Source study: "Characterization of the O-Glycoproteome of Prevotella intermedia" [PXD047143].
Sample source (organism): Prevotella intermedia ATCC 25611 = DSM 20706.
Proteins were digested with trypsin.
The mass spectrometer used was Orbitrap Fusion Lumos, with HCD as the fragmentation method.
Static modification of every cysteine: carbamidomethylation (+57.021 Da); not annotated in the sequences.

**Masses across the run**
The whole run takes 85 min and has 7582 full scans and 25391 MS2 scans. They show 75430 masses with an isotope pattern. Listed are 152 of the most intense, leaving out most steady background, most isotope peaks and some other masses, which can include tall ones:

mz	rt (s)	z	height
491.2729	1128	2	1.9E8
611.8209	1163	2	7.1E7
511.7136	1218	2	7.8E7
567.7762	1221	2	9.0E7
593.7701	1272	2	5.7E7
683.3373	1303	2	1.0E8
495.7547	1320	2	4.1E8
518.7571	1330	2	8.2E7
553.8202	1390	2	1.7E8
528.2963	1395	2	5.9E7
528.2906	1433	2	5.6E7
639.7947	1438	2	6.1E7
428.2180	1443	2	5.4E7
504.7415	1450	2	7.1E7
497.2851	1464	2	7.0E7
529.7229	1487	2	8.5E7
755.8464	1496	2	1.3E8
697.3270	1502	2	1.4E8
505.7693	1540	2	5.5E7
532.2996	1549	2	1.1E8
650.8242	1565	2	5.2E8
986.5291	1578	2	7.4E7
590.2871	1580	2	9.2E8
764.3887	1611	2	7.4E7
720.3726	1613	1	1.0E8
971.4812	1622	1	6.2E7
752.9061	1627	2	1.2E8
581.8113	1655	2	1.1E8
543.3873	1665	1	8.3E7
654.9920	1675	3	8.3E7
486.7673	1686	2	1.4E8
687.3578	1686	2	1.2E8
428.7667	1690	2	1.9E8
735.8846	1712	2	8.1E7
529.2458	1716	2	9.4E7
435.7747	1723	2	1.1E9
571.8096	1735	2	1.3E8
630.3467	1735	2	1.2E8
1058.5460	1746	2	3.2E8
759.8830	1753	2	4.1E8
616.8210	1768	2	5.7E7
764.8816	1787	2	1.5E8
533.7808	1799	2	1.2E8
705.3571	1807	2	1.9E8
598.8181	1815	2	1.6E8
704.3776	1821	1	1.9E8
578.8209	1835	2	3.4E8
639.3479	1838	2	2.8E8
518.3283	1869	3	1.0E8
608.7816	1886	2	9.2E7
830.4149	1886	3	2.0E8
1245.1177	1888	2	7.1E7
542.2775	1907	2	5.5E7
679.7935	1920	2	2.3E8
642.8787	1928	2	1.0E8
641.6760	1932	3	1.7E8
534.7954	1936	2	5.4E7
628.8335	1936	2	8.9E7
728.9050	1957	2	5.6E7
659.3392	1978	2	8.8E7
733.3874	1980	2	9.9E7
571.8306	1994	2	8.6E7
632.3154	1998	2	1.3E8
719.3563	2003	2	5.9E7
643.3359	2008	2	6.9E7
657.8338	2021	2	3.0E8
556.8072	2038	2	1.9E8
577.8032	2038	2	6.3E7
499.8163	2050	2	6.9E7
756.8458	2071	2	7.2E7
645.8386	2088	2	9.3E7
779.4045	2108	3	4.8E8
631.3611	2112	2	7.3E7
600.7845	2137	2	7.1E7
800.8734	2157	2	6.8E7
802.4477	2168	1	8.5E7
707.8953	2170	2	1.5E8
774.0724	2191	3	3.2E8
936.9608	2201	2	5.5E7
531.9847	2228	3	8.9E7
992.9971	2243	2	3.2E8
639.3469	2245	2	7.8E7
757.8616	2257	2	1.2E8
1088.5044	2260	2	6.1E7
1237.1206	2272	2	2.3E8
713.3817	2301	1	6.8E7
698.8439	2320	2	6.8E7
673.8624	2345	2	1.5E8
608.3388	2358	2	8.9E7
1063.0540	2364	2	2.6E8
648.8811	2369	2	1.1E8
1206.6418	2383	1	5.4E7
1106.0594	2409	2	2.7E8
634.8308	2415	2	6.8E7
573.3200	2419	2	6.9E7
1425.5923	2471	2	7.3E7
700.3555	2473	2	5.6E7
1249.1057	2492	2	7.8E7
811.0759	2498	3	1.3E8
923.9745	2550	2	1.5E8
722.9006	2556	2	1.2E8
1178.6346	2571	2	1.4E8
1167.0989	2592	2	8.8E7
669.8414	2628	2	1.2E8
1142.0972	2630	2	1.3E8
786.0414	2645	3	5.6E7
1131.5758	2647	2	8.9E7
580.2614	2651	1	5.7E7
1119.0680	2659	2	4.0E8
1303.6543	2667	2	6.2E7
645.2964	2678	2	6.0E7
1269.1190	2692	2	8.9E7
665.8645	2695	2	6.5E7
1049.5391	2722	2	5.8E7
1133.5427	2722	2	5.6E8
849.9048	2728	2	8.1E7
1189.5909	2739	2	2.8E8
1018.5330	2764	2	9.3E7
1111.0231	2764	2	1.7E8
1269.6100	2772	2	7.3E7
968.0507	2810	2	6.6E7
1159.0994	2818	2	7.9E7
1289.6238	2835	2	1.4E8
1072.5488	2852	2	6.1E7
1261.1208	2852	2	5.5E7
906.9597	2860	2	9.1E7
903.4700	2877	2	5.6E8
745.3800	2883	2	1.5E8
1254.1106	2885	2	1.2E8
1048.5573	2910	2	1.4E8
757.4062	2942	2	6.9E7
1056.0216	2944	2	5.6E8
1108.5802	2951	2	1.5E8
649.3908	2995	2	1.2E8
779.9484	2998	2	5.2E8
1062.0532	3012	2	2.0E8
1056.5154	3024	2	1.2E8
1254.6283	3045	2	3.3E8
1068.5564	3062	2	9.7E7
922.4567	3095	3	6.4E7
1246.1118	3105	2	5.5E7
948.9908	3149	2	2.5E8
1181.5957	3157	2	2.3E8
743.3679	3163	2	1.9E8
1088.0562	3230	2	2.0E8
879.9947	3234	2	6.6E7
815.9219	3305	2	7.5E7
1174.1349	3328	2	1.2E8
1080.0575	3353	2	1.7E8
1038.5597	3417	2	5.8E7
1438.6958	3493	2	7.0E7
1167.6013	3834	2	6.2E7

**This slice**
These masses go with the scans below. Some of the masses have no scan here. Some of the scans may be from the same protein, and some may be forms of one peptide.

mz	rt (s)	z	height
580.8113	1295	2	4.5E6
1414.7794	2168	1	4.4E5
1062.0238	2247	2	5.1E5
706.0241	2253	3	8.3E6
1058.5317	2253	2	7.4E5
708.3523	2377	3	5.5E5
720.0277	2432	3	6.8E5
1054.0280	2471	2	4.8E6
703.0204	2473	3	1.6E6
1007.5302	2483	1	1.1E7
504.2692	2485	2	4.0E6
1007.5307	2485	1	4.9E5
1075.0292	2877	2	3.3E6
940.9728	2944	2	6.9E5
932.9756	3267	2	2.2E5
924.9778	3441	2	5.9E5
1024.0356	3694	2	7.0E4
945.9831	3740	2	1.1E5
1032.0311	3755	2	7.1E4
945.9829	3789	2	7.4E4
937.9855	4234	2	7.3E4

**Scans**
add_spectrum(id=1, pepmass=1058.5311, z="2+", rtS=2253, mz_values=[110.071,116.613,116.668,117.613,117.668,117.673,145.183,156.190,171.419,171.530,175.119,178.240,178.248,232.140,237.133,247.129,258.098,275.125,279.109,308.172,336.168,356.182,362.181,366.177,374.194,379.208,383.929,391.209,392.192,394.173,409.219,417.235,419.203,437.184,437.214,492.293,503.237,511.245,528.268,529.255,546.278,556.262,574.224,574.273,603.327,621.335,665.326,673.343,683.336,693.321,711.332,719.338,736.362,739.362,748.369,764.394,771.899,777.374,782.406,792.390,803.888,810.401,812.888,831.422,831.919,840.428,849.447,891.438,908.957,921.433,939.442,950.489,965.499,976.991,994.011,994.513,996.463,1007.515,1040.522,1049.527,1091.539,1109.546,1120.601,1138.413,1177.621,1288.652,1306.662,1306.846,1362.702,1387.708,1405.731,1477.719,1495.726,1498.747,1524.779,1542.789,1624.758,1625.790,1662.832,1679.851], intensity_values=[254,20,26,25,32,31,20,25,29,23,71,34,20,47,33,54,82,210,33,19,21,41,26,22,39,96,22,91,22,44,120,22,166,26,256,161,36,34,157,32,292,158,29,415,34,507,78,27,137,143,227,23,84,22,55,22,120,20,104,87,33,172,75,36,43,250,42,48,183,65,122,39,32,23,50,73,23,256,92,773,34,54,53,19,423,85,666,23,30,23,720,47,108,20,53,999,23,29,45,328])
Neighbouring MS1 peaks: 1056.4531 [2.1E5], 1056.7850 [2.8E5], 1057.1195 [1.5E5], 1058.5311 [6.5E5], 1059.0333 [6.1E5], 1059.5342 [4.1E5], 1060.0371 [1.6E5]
First choice: EGIHHHVEGLGTIDEIFGR
How sure: 99%
Alternatives: none
From: Adenylate kinase (adk, A0A0H5B5V6)
Labelled peaks: {"imm H": 110.071, "y1": 175.119, "y2": 232.140, "int(HV)": 237.133, "int(HH-CO)": 247.129, "int(HH)": 275.125, "int(GIH)": 308.172, "y3-NH3": 362.181, "int(HVE)": 366.177, "int(HHV)": 374.194, "y3": 379.208, "a4": 409.219, "b4-H2O": 419.203, "b4": 437.214, "y4": 492.293, "int(HHVE)": 503.237, "b10-H2O 2+": 546.278, "b5-H2O": 556.262, "b5": 574.273, "y5-H2O": 603.327, "y5": 621.335, "a6": 683.336, "b6-H2O": 693.321, "b6": 711.332, "y6-NH3": 719.338, "y6": 736.362, "b14-H2O 2+": 739.362, "b14 2+": 748.369, "y14 2+": 771.899, "a7": 782.406, "b7-H2O": 792.390, "b15-H2O 2+": 803.888, "b7": 810.401, "b15 2+": 812.888, "y15-NH3 2+": 831.919, "y15 2+": 840.428, "y7": 849.447, "y16 2+": 908.957, "b8-H2O": 921.433, "b8": 939.442, "y8": 950.489, "y17 2+": 965.499, "y18 2+": 994.011, "y18 2+ isotope": 994.513, "b9": 996.463, "y9": 1007.515, "p-H2O 2+": 1049.527, "b10-H2O": 1091.539, "b10": 1109.546, "y10": 1120.601, "y11": 1177.621, "y12-H2O": 1288.652, "y12": 1306.662, "b13-H2O": 1362.702, "y13": 1405.731, "b14-H2O": 1477.719, "b14": 1495.726, "y14-H2O": 1524.779, "y14": 1542.789, "b15": 1624.758, "y15-NH3": 1662.832, "y15": 1679.851}

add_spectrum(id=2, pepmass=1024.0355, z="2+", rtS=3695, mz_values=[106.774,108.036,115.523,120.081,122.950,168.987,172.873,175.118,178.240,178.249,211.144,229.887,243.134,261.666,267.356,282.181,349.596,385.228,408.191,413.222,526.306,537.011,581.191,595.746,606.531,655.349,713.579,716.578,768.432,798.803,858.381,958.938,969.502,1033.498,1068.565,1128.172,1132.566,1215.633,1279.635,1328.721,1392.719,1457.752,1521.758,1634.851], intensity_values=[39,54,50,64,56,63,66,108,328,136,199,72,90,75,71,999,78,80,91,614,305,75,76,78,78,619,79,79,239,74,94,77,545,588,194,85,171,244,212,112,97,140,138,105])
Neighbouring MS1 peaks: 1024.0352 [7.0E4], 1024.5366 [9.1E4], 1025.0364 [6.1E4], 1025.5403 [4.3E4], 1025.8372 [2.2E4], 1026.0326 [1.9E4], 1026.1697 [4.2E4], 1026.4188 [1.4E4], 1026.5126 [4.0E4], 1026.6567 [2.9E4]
First choice: (+26.02)-IAAMIELFVPEDELM(+15.99)KR
How sure: 90%
Alternatives: none
From: Adenylate kinase (adk, A0A0H5B5V6)
Labelled peaks: {"imm F": 120.081, "y1": 175.118, "b2": 211.144, "int(IE)": 243.134, "b3": 282.181, "a4": 385.228, "b4": 413.222, "b5": 526.306, "b6": 655.349, "b7": 768.432, "y8-CH4SO": 969.502, "y8": 1033.498, "y9-CH4SO": 1068.565, "y9": 1132.566, "y10-CH4SO": 1215.633, "y10": 1279.635, "y11-CH4SO": 1328.721, "y11": 1392.719, "y12": 1521.758, "y13": 1634.851}

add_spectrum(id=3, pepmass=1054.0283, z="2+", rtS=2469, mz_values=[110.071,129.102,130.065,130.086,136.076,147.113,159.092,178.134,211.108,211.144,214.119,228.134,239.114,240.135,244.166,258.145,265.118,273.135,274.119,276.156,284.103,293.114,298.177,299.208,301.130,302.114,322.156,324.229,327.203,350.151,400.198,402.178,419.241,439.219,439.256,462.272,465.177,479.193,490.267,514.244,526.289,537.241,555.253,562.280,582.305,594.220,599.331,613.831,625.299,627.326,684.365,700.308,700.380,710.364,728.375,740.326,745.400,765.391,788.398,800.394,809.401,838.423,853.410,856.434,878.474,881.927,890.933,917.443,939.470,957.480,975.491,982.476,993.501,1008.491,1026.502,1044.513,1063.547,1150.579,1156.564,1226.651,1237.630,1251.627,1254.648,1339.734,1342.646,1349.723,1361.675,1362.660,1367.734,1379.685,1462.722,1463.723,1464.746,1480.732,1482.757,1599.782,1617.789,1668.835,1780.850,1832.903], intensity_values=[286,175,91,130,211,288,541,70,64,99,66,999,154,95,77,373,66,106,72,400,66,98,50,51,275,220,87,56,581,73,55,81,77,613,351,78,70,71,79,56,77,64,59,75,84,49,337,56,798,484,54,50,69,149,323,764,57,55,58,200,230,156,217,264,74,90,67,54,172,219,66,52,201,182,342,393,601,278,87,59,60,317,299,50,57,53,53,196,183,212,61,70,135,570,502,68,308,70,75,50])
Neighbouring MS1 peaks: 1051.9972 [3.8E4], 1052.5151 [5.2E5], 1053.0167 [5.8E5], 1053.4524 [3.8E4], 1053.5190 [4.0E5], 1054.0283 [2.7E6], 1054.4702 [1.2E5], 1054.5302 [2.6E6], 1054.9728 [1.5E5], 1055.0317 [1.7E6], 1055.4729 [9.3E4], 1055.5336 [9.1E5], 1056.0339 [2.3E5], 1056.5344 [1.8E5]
First choice: LNVYHTQTSPLIDWYEK
How sure: 99%
Alternatives: none
From: Adenylate kinase (adk, A0A0H5B5V6)
Labelled peaks: {"imm H": 110.071, "y1-H2O": 129.102, "y1-NH3": 130.086, "imm Y": 136.076, "y1": 147.113, "imm W": 159.092, "b2-NH3": 211.108, "int(PL)": 211.144, "int(NV)": 214.119, "b2": 228.134, "int(HT)": 239.114, "y2-H2O": 258.145, "int(YE-CO)": 265.118, "int(YH-CO)": 273.135, "int(DW-CO)": 274.119, "y2": 276.156, "int(YE)": 293.114, "int(SPL)": 298.177, "a3": 299.208, "int(YH)": 301.130, "int(DW)": 302.114, "int(WY-CO)": 322.156, "int(PLI)": 324.229, "b3": 327.203, "int(WY)": 350.151, "int(VYH)": 400.198, "int(YHT)": 402.178, "y3": 439.219, "int(PLID)": 439.256, "a4": 462.272, "int(DWY)": 465.177, "int(WYE)": 479.193, "b4": 490.267, "b9-NH3 2+": 514.244, "b10-H2O 2+": 562.280, "int(DWYE)": 594.220, "a5": 599.331, "y4": 625.299, "b5": 627.326, "b12 2+": 684.365, "a6": 700.380, "b6-H2O": 710.364, "b6": 728.375, "y5": 740.326, "int(PLIDWY)": 788.398, "y13-H2O 2+": 800.394, "y13 2+": 809.401, "b7-H2O": 838.423, "y6": 853.410, "b7": 856.434, "y14-H2O 2+": 881.927, "y14 2+": 890.933, "b8-H2O": 939.470, "b8": 957.480, "b9-H2O": 1026.502, "b9": 1044.513, "y8": 1063.547, "y9": 1150.579, "a11": 1226.651, "b11-NH3": 1237.630, "y10": 1251.627, "b11": 1254.648, "a12": 1339.734, "b12-H2O": 1349.723, "y11-H2O": 1361.675, "y11-NH3": 1362.660, "b12": 1367.734, "y11": 1379.685, "y12-H2O": 1462.722, "y12-H2O isotope": 1463.723, "b13-H2O": 1464.746, "y12": 1480.732, "b13": 1482.757, "y13-H2O": 1599.782, "y13": 1617.789, "b14": 1668.835, "y14": 1780.850}

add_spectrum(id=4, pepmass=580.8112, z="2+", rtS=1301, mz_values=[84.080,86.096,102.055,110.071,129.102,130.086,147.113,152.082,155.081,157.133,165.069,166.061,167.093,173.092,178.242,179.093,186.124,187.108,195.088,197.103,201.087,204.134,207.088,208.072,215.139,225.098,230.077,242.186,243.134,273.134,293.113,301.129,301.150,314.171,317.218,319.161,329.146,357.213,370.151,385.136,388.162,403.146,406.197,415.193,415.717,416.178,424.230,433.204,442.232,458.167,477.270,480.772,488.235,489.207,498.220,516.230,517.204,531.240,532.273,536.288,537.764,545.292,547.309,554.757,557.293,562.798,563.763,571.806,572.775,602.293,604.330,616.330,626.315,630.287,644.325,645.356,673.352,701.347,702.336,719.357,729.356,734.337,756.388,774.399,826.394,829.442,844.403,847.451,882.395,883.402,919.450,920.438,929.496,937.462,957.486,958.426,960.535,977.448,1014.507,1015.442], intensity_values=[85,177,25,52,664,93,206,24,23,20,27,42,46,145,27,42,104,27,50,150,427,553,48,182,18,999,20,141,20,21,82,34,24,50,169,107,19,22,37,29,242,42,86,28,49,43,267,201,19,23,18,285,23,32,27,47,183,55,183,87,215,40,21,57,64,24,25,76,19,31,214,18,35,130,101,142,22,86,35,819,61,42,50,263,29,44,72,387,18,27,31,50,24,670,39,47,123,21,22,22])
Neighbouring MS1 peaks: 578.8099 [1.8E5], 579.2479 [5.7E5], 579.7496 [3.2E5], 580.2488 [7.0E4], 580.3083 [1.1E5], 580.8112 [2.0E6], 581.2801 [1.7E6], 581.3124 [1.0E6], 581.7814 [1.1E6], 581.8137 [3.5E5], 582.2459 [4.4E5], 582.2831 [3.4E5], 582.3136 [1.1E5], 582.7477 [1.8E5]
First choice: AEIKN(+0.98)GTELGK
How sure: 99%
Alternatives: none
From: Adenylate kinase (adk, A0A0H5B5V6)
Labelled peaks: {"imm K-NH3": 84.080, "imm L/I": 86.096, "imm E": 102.055, "y1-H2O": 129.102, "y1-NH3": 130.086, "y1": 147.113, "a2": 173.092, "y2-H2O": 186.124, "y2-NH3": 187.108, "b2": 201.087, "y2": 204.134, "int(EI-CO)": 215.139, "int(IK)": 242.186, "int(EI)": 243.134, "int(KN(+0.98)G)": 301.150, "b3": 314.171, "y3": 317.218, "int(IKN(+0.98))": 357.213, "int(N(+0.98)GTE)": 403.146, "y8-NH3 2+": 415.717, "y8 2+": 424.230, "y9 2+": 480.772, "y10-H2O 2+": 536.288, "y10 2+": 545.292, "y5": 547.309, "b5": 557.293, "p-H2O 2+": 571.806, "y6": 604.330, "y7-H2O": 701.347, "y7-NH3": 702.336, "y7": 719.357, "b8-H2O": 826.394, "y8-H2O": 829.442, "b8": 844.403, "y8": 847.451, "a9": 929.496, "b9": 957.486, "y9": 960.535, "b10": 1014.507}

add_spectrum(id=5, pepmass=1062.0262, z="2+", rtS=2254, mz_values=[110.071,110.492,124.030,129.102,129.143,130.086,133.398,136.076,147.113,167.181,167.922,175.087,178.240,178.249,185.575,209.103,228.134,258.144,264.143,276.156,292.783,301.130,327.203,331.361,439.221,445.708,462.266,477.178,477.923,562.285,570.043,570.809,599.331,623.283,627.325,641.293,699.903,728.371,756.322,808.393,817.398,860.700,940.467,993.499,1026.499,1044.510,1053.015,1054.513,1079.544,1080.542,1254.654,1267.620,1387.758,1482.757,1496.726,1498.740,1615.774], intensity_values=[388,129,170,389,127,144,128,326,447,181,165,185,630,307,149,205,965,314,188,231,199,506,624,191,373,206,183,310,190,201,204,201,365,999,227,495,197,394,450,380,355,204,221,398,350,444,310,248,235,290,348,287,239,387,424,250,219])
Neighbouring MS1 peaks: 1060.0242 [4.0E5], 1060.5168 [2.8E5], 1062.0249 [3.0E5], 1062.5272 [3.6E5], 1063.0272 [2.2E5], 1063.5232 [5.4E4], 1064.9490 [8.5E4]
Relative to scan 3, this peptide measures about 16.00 Da heavier. Shared peaks include scan 3's b5, b6, b9, b11, b13, y1, y2 and y3. Shifted by that mass: scan 3's y4 to 641.293, y5 to 756.322, y8 to 1079.544, y10 to 1267.620, y12 to 1496.726.
First choice: LNVYHTQTSPLIDW(+15.99)YEK
How sure: 90%
Alternatives: none
From: Adenylate kinase (adk, A0A0H5B5V6)
Labelled peaks: {"imm H": 110.071, "y1-H2O": 129.102, "y1-NH3": 130.086, "imm Y": 136.076, "y1": 147.113, "b2": 228.134, "y2-H2O": 258.144, "y2": 276.156, "int(YH)": 301.130, "b3": 327.203, "y3": 439.221, "b10-H2O 2+": 562.285, "a5": 599.331, "y4-H2O": 623.283, "b5": 627.325, "y4": 641.293, "b6": 728.371, "y5": 756.322, "y13-H2O 2+": 808.393, "y13 2+": 817.398, "b9-H2O": 1026.499, "b9": 1044.510, "p-H2O 2+": 1053.015, "y8": 1079.544, "y8 isotope": 1080.542, "b11": 1254.654, "y10": 1267.620, "b13": 1482.757, "y12": 1496.726, "y13-H2O": 1615.774}

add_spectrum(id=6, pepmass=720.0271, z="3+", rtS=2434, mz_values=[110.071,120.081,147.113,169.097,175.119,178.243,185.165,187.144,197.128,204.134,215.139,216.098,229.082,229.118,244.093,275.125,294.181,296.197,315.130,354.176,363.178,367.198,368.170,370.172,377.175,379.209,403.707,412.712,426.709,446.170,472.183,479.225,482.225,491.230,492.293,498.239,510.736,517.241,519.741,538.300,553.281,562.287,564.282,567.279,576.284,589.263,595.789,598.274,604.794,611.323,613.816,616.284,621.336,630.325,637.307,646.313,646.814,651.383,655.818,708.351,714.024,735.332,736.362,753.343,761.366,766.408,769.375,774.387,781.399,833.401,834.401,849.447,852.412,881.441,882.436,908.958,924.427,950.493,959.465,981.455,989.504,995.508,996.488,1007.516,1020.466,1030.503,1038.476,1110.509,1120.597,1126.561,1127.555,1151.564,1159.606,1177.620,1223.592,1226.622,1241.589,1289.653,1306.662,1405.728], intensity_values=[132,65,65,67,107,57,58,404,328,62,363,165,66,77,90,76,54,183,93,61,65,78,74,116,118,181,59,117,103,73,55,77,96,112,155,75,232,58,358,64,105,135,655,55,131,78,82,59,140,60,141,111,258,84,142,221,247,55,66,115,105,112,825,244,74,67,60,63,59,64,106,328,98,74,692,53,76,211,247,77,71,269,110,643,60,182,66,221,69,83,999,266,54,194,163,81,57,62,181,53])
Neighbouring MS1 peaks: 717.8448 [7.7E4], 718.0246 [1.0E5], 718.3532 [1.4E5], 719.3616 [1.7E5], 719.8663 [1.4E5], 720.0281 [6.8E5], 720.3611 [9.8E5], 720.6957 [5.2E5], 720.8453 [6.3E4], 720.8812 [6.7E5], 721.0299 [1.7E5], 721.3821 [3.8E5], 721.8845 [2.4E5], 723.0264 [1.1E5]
Relative to scan 1, this peptide measures about 42.01 Da heavier. Recurring here: scan 1's y7, y8, y9, y10, y11, y12, y13 and y16 2+. Shifted by that mass: scan 1's b4 to 479.225, b5 to 616.284, b6 to 753.343, b7 to 852.412, b8 to 981.455.
First choice: (+42.01)-EGIHHHVEGLGTIDEIFGR
How sure: 80%
Alternatives: none
From: Adenylate kinase (adk, A0A0H5B5V6), if the peptide is right
Labelled peaks: {"imm H": 110.071, "imm F": 120.081, "y1": 175.119, "int(TI-CO)": 187.144, "int(TI-H2O)": 197.128, "int(TI)": 215.139, "b2": 229.082, "int(VE)": 229.118, "int(HH)": 275.125, "b6-H2O 2+": 368.170, "b6 2+": 377.175, "y3": 379.209, "b7 2+": 426.709, "b4": 479.225, "b8-H2O 2+": 482.225, "b8 2+": 491.230, "y4": 492.293, "b9-H2O 2+": 510.736, "b9 2+": 519.741, "b10-H2O 2+": 567.279, "b10 2+": 576.284, "b11-H2O 2+": 595.789, "b5-H2O": 598.274, "b11 2+": 604.794, "b5": 616.284, "y5": 621.336, "b12-H2O 2+": 646.313, "b12-H2O 2+ isotope": 646.814, "p-H2O 3+": 714.024, "b6-H2O": 735.332, "y6": 736.362, "b6": 753.343, "b14 2+": 769.375, "b7-H2O": 834.401, "y7": 849.447, "b7": 852.412, "y16 2+": 908.958, "y8": 950.493, "b8": 981.455, "y9-H2O": 989.504, "y9": 1007.516, "b9-H2O": 1020.466, "b9": 1038.476, "y10": 1120.597, "b10": 1151.564, "y11-H2O": 1159.606, "y11": 1177.620, "y12": 1306.662, "y13": 1405.728}

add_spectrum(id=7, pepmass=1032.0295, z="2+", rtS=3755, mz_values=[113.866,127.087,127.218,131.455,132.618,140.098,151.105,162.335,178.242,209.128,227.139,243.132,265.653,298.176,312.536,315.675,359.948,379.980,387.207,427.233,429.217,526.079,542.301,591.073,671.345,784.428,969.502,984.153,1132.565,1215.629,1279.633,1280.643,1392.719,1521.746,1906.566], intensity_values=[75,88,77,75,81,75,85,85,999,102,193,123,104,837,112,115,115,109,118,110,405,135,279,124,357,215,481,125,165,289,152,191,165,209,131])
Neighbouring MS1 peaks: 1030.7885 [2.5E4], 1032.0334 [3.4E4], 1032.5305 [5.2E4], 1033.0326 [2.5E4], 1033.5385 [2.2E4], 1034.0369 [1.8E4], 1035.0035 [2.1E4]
First choice: (+42.01)-IAAMIELFVPEDELM(+15.99)KR
How sure: 40%
Alternatives: none
From: Adenylate kinase (adk, A0A0H5B5V6), if the peptide is right
Labelled peaks: {"b2-H2O": 209.128, "b2": 227.139, "int(IE)": 243.132, "b3": 298.176, "int(AAMI)": 387.207, "b4": 429.217, "b5": 542.301, "b6": 671.345, "b7": 784.428, "y8-CH4SO": 969.502, "y9": 1132.565, "y10-CH4SO": 1215.629, "y10": 1279.633, "y10 isotope": 1280.643, "y11": 1392.719}

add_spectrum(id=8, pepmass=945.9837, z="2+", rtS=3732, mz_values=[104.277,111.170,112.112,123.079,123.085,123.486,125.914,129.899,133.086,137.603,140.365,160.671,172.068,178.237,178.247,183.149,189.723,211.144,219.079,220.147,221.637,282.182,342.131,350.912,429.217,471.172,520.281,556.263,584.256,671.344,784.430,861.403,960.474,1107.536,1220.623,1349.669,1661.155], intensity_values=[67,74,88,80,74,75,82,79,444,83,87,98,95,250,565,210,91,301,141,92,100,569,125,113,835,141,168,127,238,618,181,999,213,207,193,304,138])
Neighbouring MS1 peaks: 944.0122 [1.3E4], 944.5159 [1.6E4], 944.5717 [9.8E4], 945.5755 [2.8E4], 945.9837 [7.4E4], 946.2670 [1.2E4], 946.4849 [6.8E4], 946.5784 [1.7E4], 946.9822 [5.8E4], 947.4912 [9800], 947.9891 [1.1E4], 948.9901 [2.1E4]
First choice: (+26.02)-IAAM(+15.99)IELFVPEDELMK
How sure: 90%
Alternatives: none
From: Adenylate kinase (adk, A0A0H5B5V6)
Labelled peaks: {"a1": 112.112, "a2": 183.149, "b2": 211.144, "int(AM(+15.99))": 219.079, "b3": 282.182, "int(PED)": 342.131, "b4": 429.217, "int(PEDE)": 471.172, "y4": 520.281, "int(PEDEL)": 584.256, "b6": 671.344, "b7": 784.430, "y7": 861.403, "y8": 960.474, "y9": 1107.536, "y10": 1220.623, "y11": 1349.669}

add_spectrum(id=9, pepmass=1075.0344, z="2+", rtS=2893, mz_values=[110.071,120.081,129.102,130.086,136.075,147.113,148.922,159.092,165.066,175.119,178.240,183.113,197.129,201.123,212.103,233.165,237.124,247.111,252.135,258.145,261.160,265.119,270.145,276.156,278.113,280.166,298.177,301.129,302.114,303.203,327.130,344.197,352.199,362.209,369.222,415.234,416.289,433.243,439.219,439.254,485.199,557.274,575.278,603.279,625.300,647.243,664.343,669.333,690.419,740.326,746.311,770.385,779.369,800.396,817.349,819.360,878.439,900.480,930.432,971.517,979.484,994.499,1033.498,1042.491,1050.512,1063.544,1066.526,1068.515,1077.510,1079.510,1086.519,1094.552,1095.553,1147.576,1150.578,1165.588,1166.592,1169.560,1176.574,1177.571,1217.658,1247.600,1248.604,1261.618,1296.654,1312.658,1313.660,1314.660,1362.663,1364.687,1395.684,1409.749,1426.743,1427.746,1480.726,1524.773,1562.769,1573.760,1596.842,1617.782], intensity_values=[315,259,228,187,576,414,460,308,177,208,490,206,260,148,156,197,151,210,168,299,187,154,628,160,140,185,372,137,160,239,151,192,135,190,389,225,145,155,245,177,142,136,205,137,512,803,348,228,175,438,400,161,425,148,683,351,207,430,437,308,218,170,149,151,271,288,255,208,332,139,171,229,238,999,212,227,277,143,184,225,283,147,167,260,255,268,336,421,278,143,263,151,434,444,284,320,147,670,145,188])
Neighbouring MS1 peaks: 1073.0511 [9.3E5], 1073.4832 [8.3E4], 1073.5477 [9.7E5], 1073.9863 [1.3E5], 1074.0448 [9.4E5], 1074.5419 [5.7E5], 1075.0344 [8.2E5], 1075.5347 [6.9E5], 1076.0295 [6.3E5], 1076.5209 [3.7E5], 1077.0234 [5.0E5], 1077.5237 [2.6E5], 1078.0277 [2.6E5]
First choice: (+42.01)-LNVYHTQTSPLIDWYEK
How sure: 40%
Alternatives: none
From: Adenylate kinase (adk, A0A0H5B5V6), if the peptide is right
Labelled peaks: {"imm H": 110.071, "y1-H2O": 129.102, "y1-NH3": 130.086, "imm Y": 136.075, "y1": 147.113, "imm W": 159.092, "b2-H2O": 252.135, "y2-H2O": 258.145, "b2": 270.145, "y2": 276.156, "int(SPL-H2O)": 280.166, "int(SPL)": 298.177, "y3": 439.219, "int(PLID)": 439.254, "y4": 625.300, "b5": 669.333, "y5": 740.326, "b6": 770.385, "y13-H2O 2+": 800.396, "y8": 1063.544, "p-NH3 2+": 1066.526, "b9-H2O": 1068.515, "b9": 1086.519, "y9": 1150.578, "b11": 1296.654, "y11-NH3": 1362.663, "b12": 1409.749, "y12": 1480.726, "b13": 1524.773, "y13": 1617.782}

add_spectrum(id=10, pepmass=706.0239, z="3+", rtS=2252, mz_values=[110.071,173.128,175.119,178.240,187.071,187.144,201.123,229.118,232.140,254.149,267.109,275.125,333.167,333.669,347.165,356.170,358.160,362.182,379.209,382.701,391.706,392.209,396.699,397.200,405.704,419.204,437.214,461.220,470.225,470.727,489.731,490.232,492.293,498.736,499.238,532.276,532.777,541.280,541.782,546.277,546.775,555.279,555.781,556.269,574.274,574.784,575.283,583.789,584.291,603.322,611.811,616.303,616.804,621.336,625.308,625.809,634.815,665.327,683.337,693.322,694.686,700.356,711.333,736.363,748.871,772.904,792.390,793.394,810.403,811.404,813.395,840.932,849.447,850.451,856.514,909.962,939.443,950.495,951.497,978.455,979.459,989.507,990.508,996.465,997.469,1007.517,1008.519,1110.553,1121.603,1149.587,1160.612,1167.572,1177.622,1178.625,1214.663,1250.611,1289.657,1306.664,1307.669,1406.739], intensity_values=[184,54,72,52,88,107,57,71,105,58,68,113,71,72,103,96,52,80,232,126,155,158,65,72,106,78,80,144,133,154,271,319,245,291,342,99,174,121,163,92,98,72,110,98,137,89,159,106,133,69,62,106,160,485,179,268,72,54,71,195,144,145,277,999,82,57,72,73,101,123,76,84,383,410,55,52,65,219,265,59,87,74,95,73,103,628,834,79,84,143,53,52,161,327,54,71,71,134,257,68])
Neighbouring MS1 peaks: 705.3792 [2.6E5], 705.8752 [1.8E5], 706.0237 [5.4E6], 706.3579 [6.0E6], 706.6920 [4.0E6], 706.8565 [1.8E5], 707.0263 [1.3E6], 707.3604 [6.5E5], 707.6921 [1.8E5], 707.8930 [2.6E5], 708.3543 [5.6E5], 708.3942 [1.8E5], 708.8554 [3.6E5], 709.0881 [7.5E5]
The same neutral mass as scan 1, in a different charge state and at about the same time. The peaks in common include scan 1's y4, y5, y6, y7, y8, y9, y11 and y12.
First choice: EGIHHHVEGLGTIDEIFGR
How sure: 99%
Alternatives: none
From: Adenylate kinase (adk, A0A0H5B5V6)
Labelled peaks: {"imm H": 110.071, "y1": 175.119, "b2": 187.071, "int(VE-CO)": 201.123, "int(VE)": 229.118, "y2": 232.140, "int(HH)": 275.125, "b6-H2O 2+": 347.165, "b6 2+": 356.170, "int(IDE)": 358.160, "y3-NH3": 362.182, "y3": 379.209, "b7-H2O 2+": 396.699, "b7 2+": 405.704, "b4-H2O": 419.204, "b4": 437.214, "b8-H2O 2+": 461.220, "b8 2+": 470.225, "b8 2+ isotope": 470.727, "b9-H2O 2+": 489.731, "b9-H2O 2+ isotope": 490.232, "y4": 492.293, "b9 2+": 498.736, "b9 2+ isotope": 499.238, "b10-H2O 2+": 546.277, "b10-H2O 2+ isotope": 546.775, "b10 2+": 555.279, "b5": 574.274, "b11-H2O 2+": 574.784, "b11 2+": 583.789, "b11 2+ isotope": 584.291, "y5-H2O": 603.322, "y5": 621.336, "b12-H2O 2+": 625.308, "b12-H2O 2+ isotope": 625.809, "a6": 683.337, "b6-H2O": 693.322, "b6": 711.333, "y6": 736.363, "b7-H2O": 792.390, "b7-H2O isotope": 793.394, "b7": 810.403, "y7": 849.447, "y7 isotope": 850.451, "b8": 939.443, "y8": 950.495, "b9-H2O": 978.455, "y9-H2O": 989.507, "b9": 996.465, "y9": 1007.517, "y11": 1177.622, "y12": 1306.664}

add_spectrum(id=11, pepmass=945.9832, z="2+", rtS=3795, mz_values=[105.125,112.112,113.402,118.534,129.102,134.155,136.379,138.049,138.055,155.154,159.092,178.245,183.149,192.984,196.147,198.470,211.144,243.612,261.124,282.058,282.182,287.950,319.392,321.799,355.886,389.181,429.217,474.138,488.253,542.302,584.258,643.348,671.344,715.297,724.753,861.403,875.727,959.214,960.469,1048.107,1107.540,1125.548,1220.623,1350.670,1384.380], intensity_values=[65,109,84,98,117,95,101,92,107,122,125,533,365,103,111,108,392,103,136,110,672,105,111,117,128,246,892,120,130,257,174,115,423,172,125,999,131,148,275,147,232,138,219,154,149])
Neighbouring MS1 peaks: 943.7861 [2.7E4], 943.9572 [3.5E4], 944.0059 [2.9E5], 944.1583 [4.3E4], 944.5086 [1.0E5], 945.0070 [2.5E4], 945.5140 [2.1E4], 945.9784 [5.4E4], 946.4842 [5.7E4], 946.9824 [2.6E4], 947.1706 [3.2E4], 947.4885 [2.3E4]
The same precursor as scan 8. The peaks in common include that scan's b2, b3, b4, b6, y7, y8, y9 and y10.
First choice: (+26.02)-IAAM(+15.99)IELFVPEDELMK
How sure: 90%
Alternatives: none
From: Adenylate kinase (adk, A0A0H5B5V6)
Labelled peaks: {"a1": 112.112, "y1-H2O": 129.102, "a2": 183.149, "b2": 211.144, "y2-NH3": 261.124, "b3": 282.182, "b4": 429.217, "b5": 542.302, "int(PEDEL)": 584.258, "a6": 643.348, "b6": 671.344, "int(PEDELM)": 715.297, "y7": 861.403, "y8": 960.469, "y9": 1107.540, "y10": 1220.623}

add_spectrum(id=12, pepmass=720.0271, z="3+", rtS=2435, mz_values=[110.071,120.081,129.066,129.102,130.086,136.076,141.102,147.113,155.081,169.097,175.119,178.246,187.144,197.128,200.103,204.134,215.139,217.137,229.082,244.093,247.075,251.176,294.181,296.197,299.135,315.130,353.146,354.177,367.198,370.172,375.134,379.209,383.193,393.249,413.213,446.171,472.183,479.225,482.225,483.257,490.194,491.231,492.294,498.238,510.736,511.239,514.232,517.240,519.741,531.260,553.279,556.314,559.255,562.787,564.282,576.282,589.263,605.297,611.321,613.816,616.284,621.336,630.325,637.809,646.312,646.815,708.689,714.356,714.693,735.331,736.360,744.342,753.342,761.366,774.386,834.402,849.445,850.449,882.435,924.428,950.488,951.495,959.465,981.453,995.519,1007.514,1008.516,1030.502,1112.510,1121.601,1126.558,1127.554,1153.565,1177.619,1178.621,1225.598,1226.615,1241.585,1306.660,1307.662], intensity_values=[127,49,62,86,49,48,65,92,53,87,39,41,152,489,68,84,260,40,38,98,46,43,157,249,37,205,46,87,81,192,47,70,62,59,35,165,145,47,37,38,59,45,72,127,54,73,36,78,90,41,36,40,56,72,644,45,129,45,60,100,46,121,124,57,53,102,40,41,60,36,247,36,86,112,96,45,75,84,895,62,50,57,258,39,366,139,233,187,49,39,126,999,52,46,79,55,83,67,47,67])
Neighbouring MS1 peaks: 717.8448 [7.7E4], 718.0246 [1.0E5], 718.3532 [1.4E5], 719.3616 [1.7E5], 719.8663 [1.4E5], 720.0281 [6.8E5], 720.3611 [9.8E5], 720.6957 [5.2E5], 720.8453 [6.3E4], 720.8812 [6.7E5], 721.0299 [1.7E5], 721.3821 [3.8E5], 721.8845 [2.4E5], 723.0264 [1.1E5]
Relative to scan 10, the neutral mass is about 42.01 Da heavier. Shared peaks include scan 10's y4, y5, y6, y7, y8, y9, y11 and y12. Shifted by that mass: scan 10's b2 to 229.082, b4 to 479.225, b5 to 616.284, b6 to 753.342, b8 to 981.453.
First choice: (+42.01)-EGIHHHVEGLGTIDEIFGR
How sure: 80%
Alternatives: none
From: Adenylate kinase (adk, A0A0H5B5V6), if the peptide is right
Labelled peaks: {"imm H": 110.071, "imm F": 120.081, "y1": 175.119, "b2": 229.082, "y3": 379.209, "b4": 479.225, "b8-H2O 2+": 482.225, "b8 2+": 491.231, "y4": 492.294, "b9-H2O 2+": 510.736, "b9 2+": 519.741, "b10 2+": 576.282, "b5": 616.284, "y5": 621.336, "b12-H2O 2+": 646.312, "p-NH3 3+": 714.356, "p-NH3 3+ isotope": 714.693, "b6-H2O": 735.331, "y6": 736.360, "b6": 753.342, "b7-H2O": 834.402, "y7": 849.445, "y8": 950.488, "y8 isotope": 951.495, "b8": 981.453, "y9": 1007.514, "y11": 1177.619, "y12": 1306.660, "y12 isotope": 1307.662}

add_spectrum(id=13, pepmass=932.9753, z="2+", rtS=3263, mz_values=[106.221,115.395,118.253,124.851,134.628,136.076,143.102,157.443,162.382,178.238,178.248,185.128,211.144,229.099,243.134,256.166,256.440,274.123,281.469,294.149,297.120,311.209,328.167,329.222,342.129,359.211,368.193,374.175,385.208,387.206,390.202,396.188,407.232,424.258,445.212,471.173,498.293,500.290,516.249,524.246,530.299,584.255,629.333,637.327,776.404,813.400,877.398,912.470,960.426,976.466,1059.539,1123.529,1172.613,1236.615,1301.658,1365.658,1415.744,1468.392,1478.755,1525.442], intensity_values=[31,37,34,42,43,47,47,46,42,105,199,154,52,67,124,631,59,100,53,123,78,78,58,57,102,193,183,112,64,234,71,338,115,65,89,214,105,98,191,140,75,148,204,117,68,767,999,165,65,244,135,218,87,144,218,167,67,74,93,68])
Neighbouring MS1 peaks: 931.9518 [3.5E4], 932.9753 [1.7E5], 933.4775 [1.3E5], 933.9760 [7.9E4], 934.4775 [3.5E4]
First choice: IAAMIELFVPEDELM(+15.99)K
How sure: 99%
Alternatives: none
From: Adenylate kinase (adk, A0A0H5B5V6)
Labelled peaks: {"b2": 185.128, "b3": 256.166, "int(AAM)": 274.123, "y2": 294.149, "int(PED)": 342.129, "a4": 359.211, "int(MIE)": 374.175, "b4": 387.206, "y3-NH3": 390.202, "y3": 407.232, "int(AMIE)": 445.212, "int(PEDE)": 471.173, "b5": 500.290, "int(PEDEL)": 584.255, "b6": 629.333, "y7-CH4SO": 813.400, "y7": 877.398, "y8-CH4SO": 912.470, "y8": 976.466, "y9-CH4SO": 1059.539, "y9": 1123.529, "y10-CH4SO": 1172.613, "y10": 1236.615, "y11-CH4SO": 1301.658, "y11": 1365.658, "y12": 1478.755}

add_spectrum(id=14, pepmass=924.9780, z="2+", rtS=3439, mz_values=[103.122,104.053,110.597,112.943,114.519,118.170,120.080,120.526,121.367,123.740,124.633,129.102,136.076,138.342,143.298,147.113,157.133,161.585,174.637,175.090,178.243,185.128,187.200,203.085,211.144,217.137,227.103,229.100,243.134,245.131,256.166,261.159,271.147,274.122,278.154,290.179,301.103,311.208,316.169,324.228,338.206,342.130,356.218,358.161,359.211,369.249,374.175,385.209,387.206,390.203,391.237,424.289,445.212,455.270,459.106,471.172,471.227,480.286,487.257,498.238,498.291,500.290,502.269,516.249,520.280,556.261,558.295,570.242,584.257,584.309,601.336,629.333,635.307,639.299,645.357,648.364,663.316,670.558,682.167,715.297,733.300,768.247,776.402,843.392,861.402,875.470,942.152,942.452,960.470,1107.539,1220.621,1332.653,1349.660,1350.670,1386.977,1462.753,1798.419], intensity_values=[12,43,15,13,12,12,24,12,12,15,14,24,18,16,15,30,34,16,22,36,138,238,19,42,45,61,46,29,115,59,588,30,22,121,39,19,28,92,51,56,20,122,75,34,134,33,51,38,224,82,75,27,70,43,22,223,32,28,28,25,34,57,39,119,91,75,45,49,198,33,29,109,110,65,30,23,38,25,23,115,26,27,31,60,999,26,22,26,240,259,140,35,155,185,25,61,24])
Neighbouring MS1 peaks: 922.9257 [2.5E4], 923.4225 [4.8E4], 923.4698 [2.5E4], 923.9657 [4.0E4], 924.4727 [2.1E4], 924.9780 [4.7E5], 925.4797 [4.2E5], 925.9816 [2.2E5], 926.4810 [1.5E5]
Against scan 13, this peptide measures about 15.99 Da lighter. The peaks in common include that scan's b2, b3, b4, b5 and b6. Moved by the same mass: scan 13's y2 to 278.154, y3 to 391.237, y7 to 861.402, y8 to 960.470, y9 to 1107.539.
First choice: IAAMIELFVPEDELMK
How sure: 99%
Alternatives: none
From: Adenylate kinase (adk, A0A0H5B5V6)
Labelled peaks: {"imm M": 104.053, "imm F": 120.080, "y1-H2O": 129.102, "y1": 147.113, "a2": 157.133, "int(AM-CO)": 175.090, "b2": 185.128, "int(AM)": 203.085, "int(MI-CO)": 217.137, "int(PE)": 227.103, "int(IE)": 243.134, "int(MI)": 245.131, "b3": 256.166, "int(LF)": 261.159, "int(AAM)": 274.122, "y2": 278.154, "int(AMI)": 316.169, "int(IEL-H2O)": 338.206, "int(PED)": 342.130, "int(IEL)": 356.218, "int(DEL)": 358.161, "a4": 359.211, "int(MIE)": 374.175, "b4": 387.206, "int(ELF)": 390.203, "y3": 391.237, "int(AMIE)": 445.212, "int(PEDE)": 471.172, "int(MIEL)": 487.257, "b5": 500.290, "y4-H2O": 502.269, "y4": 520.280, "int(PEDEL)": 584.257, "a6": 601.336, "b6": 629.333, "y5": 635.307, "int(PEDELM)": 715.297, "y7-H2O": 843.392, "y7": 861.402, "y8-H2O": 942.452, "y8": 960.470, "y9": 1107.539, "y10": 1220.621, "y11": 1349.660, "y11 isotope": 1350.670, "y12": 1462.753}

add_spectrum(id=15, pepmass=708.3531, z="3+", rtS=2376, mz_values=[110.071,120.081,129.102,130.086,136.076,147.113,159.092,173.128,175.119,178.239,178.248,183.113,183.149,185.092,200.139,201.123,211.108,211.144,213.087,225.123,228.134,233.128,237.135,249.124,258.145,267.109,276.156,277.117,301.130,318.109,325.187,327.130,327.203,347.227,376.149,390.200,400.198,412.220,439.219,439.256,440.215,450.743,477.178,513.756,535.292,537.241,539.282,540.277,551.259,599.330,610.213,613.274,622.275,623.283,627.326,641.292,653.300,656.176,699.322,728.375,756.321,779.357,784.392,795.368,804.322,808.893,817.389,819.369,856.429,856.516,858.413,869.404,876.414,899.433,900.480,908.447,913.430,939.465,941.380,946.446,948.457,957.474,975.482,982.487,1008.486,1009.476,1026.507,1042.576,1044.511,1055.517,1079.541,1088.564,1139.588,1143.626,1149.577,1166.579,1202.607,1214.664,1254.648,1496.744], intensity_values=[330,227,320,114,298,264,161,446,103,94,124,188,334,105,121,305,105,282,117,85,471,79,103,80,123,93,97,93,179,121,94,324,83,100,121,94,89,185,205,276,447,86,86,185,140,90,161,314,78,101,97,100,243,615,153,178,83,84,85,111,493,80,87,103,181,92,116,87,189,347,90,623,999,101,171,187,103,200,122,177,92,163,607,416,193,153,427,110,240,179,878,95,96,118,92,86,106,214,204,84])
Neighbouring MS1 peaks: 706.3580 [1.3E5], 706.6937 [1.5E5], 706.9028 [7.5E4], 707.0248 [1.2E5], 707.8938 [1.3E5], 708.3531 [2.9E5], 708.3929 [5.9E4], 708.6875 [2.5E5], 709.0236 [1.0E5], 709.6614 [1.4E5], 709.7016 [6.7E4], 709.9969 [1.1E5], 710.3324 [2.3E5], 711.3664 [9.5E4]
Same neutral mass as scan 5, at another charge, but 2 min later. Shared peaks include scan 5's b11, y1, y2, y3, y4, y5, y8 and y13 2+.
First choice: LNVYHTQTSPLIDW(+15.99)YEK
How sure: 90%
Alternatives: none
From: Adenylate kinase (adk, A0A0H5B5V6)
Labelled peaks: {"imm H": 110.071, "y1-H2O": 129.102, "y1-NH3": 130.086, "imm Y": 136.076, "y1": 147.113, "imm W": 159.092, "int(PL-CO)": 183.149, "int(SP)": 185.092, "a2": 200.139, "b2-NH3": 211.108, "int(PL)": 211.144, "b2": 228.134, "y2-H2O": 258.145, "y2": 276.156, "int(YH)": 301.130, "int(DW(+15.99))": 318.109, "b3": 327.203, "int(VYH)": 400.198, "y3": 439.219, "int(PLID)": 439.256, "b9-H2O 2+": 513.756, "y8 2+": 540.277, "a5": 599.330, "int(DW(+15.99)YE)": 610.213, "y4-H2O": 623.283, "b5": 627.326, "y4": 641.292, "b6": 728.375, "y5": 756.321, "y13 2+": 817.389, "b7": 856.429, "y6": 869.404, "b8-H2O": 939.465, "y15 2+": 948.457, "b8": 957.474, "y7": 982.487, "b9-H2O": 1026.507, "b9": 1044.511, "y8": 1079.541, "y9": 1166.579, "b11": 1254.648}

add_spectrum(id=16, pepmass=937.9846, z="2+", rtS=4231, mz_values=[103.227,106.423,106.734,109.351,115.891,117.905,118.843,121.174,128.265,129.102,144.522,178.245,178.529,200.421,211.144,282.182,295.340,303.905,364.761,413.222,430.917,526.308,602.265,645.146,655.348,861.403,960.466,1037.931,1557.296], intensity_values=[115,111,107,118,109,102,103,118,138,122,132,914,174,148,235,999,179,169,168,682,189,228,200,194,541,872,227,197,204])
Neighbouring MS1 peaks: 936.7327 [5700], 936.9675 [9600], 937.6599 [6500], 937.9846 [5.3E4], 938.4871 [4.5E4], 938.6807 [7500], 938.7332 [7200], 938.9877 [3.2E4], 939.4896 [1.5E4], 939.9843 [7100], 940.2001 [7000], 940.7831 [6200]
First choice: (+26.02)-IAAMIELFVPEDELMK
How sure: 40%
Alternatives: none
From: Adenylate kinase (adk, A0A0H5B5V6), if the peptide is right
Labelled peaks: {"y1-H2O": 129.102, "b2": 211.144, "b3": 282.182, "b4": 413.222, "b5": 526.308, "b6": 655.348, "y7": 861.403, "y8": 960.466}

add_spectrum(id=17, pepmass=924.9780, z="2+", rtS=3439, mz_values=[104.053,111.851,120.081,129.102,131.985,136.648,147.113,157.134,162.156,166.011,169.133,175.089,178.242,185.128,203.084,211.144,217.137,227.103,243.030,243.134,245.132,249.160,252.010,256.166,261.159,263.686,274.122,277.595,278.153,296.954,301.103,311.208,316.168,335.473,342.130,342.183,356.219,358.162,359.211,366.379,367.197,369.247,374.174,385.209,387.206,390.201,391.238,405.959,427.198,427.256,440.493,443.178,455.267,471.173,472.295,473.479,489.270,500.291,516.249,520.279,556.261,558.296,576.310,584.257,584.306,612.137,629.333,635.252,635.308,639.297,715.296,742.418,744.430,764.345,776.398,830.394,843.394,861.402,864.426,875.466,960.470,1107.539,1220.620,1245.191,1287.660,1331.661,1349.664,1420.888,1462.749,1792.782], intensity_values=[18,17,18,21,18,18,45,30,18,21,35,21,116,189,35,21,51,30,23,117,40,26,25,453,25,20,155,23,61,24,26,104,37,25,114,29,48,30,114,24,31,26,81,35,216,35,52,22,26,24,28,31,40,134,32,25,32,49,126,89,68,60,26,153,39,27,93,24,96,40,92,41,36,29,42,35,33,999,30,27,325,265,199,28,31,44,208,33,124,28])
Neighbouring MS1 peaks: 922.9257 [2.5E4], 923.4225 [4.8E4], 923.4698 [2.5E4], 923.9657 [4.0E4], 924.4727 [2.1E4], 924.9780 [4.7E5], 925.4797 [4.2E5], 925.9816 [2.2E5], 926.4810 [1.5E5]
The same precursor as scan 14 and at about the same time. Shared peaks include that scan's y4, y5, y7, y8, y9, y10, y11 and y12.
First choice: IAAMIELFVPEDELMK
How sure: 99%
Alternatives: none
From: Adenylate kinase (adk, A0A0H5B5V6)
Labelled peaks: {"imm M": 104.053, "imm F": 120.081, "y1-H2O": 129.102, "y1": 147.113, "a2": 157.134, "int(AM-CO)": 175.089, "b2": 185.128, "int(AM)": 203.084, "int(MI-CO)": 217.137, "int(PE)": 227.103, "int(IE)": 243.134, "int(MI)": 245.132, "b3": 256.166, "int(LF)": 261.159, "int(AAM)": 274.122, "y2": 278.153, "int(AMI)": 316.168, "int(PED)": 342.130, "int(IEL)": 356.219, "int(DEL)": 358.162, "a4": 359.211, "int(MIE)": 374.174, "b4": 387.206, "int(ELF)": 390.201, "y3": 391.238, "int(PEDE)": 471.173, "a5": 472.295, "int(ELFV)": 489.270, "b5": 500.291, "y4": 520.279, "int(PEDEL)": 584.257, "b6": 629.333, "y5": 635.308, "int(PEDELM)": 715.296, "b7": 742.418, "y6": 764.345, "y7-H2O": 843.394, "y7": 861.402, "y8": 960.470, "y9": 1107.539, "y10": 1220.620, "y11-H2O": 1331.661, "y11": 1349.664, "y12": 1462.749}

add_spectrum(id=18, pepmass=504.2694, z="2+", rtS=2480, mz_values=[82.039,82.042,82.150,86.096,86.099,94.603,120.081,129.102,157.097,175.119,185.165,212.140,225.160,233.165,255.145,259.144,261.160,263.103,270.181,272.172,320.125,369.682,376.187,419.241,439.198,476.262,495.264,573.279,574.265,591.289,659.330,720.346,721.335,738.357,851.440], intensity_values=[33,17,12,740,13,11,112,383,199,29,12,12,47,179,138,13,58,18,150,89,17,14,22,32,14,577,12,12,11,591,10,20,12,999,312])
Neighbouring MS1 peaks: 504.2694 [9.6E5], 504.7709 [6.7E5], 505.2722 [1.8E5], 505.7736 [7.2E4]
First choice: GVIFDGFPR
How sure: 99%
Alternatives: none
From: Adenylate kinase (adk, A0A0H5B5V6)
Labelled peaks: {"imm L/I": 86.096, "imm F": 120.081, "a2": 129.102, "b2": 157.097, "y1": 175.119, "int(IF-CO)": 233.165, "y2-NH3": 255.145, "int(IF)": 261.160, "int(FD)": 263.103, "b3": 270.181, "y2": 272.172, "int(FDG)": 320.125, "y6 2+": 369.682, "int(IFD)": 376.187, "y3": 419.241, "y4": 476.262, "p-H2O 2+": 495.264, "y5-H2O": 573.279, "y5-NH3": 574.265, "y5": 591.289, "y6-H2O": 720.346, "y6-NH3": 721.335, "y6": 738.357, "y7": 851.440}

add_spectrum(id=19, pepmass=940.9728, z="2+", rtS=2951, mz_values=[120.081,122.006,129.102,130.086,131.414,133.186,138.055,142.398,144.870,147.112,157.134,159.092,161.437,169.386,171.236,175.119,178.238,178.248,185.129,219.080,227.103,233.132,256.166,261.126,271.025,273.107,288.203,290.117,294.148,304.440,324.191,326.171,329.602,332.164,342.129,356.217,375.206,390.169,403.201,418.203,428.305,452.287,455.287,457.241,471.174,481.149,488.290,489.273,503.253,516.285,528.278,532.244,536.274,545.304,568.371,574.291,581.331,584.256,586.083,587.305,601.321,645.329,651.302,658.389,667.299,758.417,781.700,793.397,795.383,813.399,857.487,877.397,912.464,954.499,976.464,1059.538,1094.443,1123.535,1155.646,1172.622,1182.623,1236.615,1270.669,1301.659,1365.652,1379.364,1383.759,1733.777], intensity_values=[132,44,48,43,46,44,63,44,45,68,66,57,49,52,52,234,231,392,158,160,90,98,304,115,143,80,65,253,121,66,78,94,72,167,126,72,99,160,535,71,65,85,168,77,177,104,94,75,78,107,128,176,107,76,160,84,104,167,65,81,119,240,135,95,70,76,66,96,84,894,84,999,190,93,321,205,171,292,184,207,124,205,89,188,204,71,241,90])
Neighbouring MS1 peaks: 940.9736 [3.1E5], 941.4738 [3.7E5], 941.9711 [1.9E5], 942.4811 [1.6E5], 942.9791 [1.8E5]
Relative to scan 13, this peptide measures about 16.00 Da heavier. Shared peaks include that scan's b2, b3, y2, y7, y8, y9, y10 and y11. Shifted by that mass: scan 13's b4 to 403.201, b5 to 516.285, b6 to 645.329.
First choice: IAAM(+15.99)IELFVPEDELM(+15.99)K
How sure: 99%
Alternatives: none
From: Adenylate kinase (adk, A0A0H5B5V6)
Labelled peaks: {"imm F": 120.081, "y1-H2O": 129.102, "y1-NH3": 130.086, "y1": 147.112, "a2": 157.134, "b2": 185.129, "b3": 256.166, "int(AAM(+15.99))": 290.117, "y2": 294.148, "int(VPE)": 326.171, "int(AM(+15.99)I)": 332.164, "int(PED)": 342.129, "int(IEL)": 356.217, "a4": 375.206, "int(M(+15.99)IE)": 390.169, "b4": 403.201, "b5-CH4SO": 452.287, "int(PEDE)": 471.174, "a5": 488.290, "int(ELFV)": 489.273, "int(M(+15.99)IEL)": 503.253, "b5": 516.285, "y4": 536.274, "b6-CH4SO": 581.331, "int(PEDEL)": 584.256, "y5-CH4SO": 587.305, "b6": 645.329, "y5": 651.302, "b7": 758.417, "y13 2+": 813.399, "y7": 877.397, "y8-CH4SO": 912.464, "y8": 976.464, "y9-CH4SO": 1059.538, "y9": 1123.535, "y10-CH4SO": 1172.622, "y10": 1236.615, "y11-CH4SO": 1301.659, "y11": 1365.652}

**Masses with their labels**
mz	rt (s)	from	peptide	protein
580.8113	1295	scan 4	AEIKN(+0.98)GTELGK	adk
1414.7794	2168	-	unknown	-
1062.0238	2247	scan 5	LNVYHTQTSPLIDW(+15.99)YEK	adk
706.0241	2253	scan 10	EGIHHHVEGLGTIDEIFGR	adk
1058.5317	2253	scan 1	EGIHHHVEGLGTIDEIFGR	adk
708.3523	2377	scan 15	LNVYHTQTSPLIDW(+15.99)YEK	adk
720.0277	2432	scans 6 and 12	(+42.01)-EGIHHHVEGLGTIDEIFGR (uncertain)	adk, if the peptide is right
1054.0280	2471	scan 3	LNVYHTQTSPLIDWYEK	adk
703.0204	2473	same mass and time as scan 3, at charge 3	LNVYHTQTSPLIDWYEK	adk
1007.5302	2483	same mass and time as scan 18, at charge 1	GVIFDGFPR	adk
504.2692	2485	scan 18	GVIFDGFPR	adk
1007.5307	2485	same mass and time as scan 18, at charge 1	GVIFDGFPR	adk
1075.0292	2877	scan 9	(+42.01)-LNVYHTQTSPLIDWYEK (only a guess)	adk, if the peptide is right
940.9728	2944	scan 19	IAAM(+15.99)IELFVPEDELM(+15.99)K	adk
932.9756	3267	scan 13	IAAMIELFVPEDELM(+15.99)K	adk
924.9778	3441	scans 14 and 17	IAAMIELFVPEDELMK	adk
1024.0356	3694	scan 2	(+26.02)-IAAMIELFVPEDELM(+15.99)KR	adk
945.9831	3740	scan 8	(+26.02)-IAAM(+15.99)IELFVPEDELMK	adk
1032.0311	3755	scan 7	(+42.01)-IAAMIELFVPEDELM(+15.99)KR (only a guess)	adk, if the peptide is right
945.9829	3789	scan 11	(+26.02)-IAAM(+15.99)IELFVPEDELMK	adk
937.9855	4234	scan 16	(+26.02)-IAAMIELFVPEDELMK (only a guess)	adk, if the peptide is right

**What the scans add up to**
- Scans 1, 2, 3, 4, 5, 8, 10, 11, 13, 14, 15, 17, 18 and 19: 6 peptides of Adenylate kinase (adk, A0A0H5B5V6). These scans cover residues 38-48, 82-90, 109-125 and 147-182 of its 190 residues. Scans 6, 7, 9, 12 and 16 may belong here too.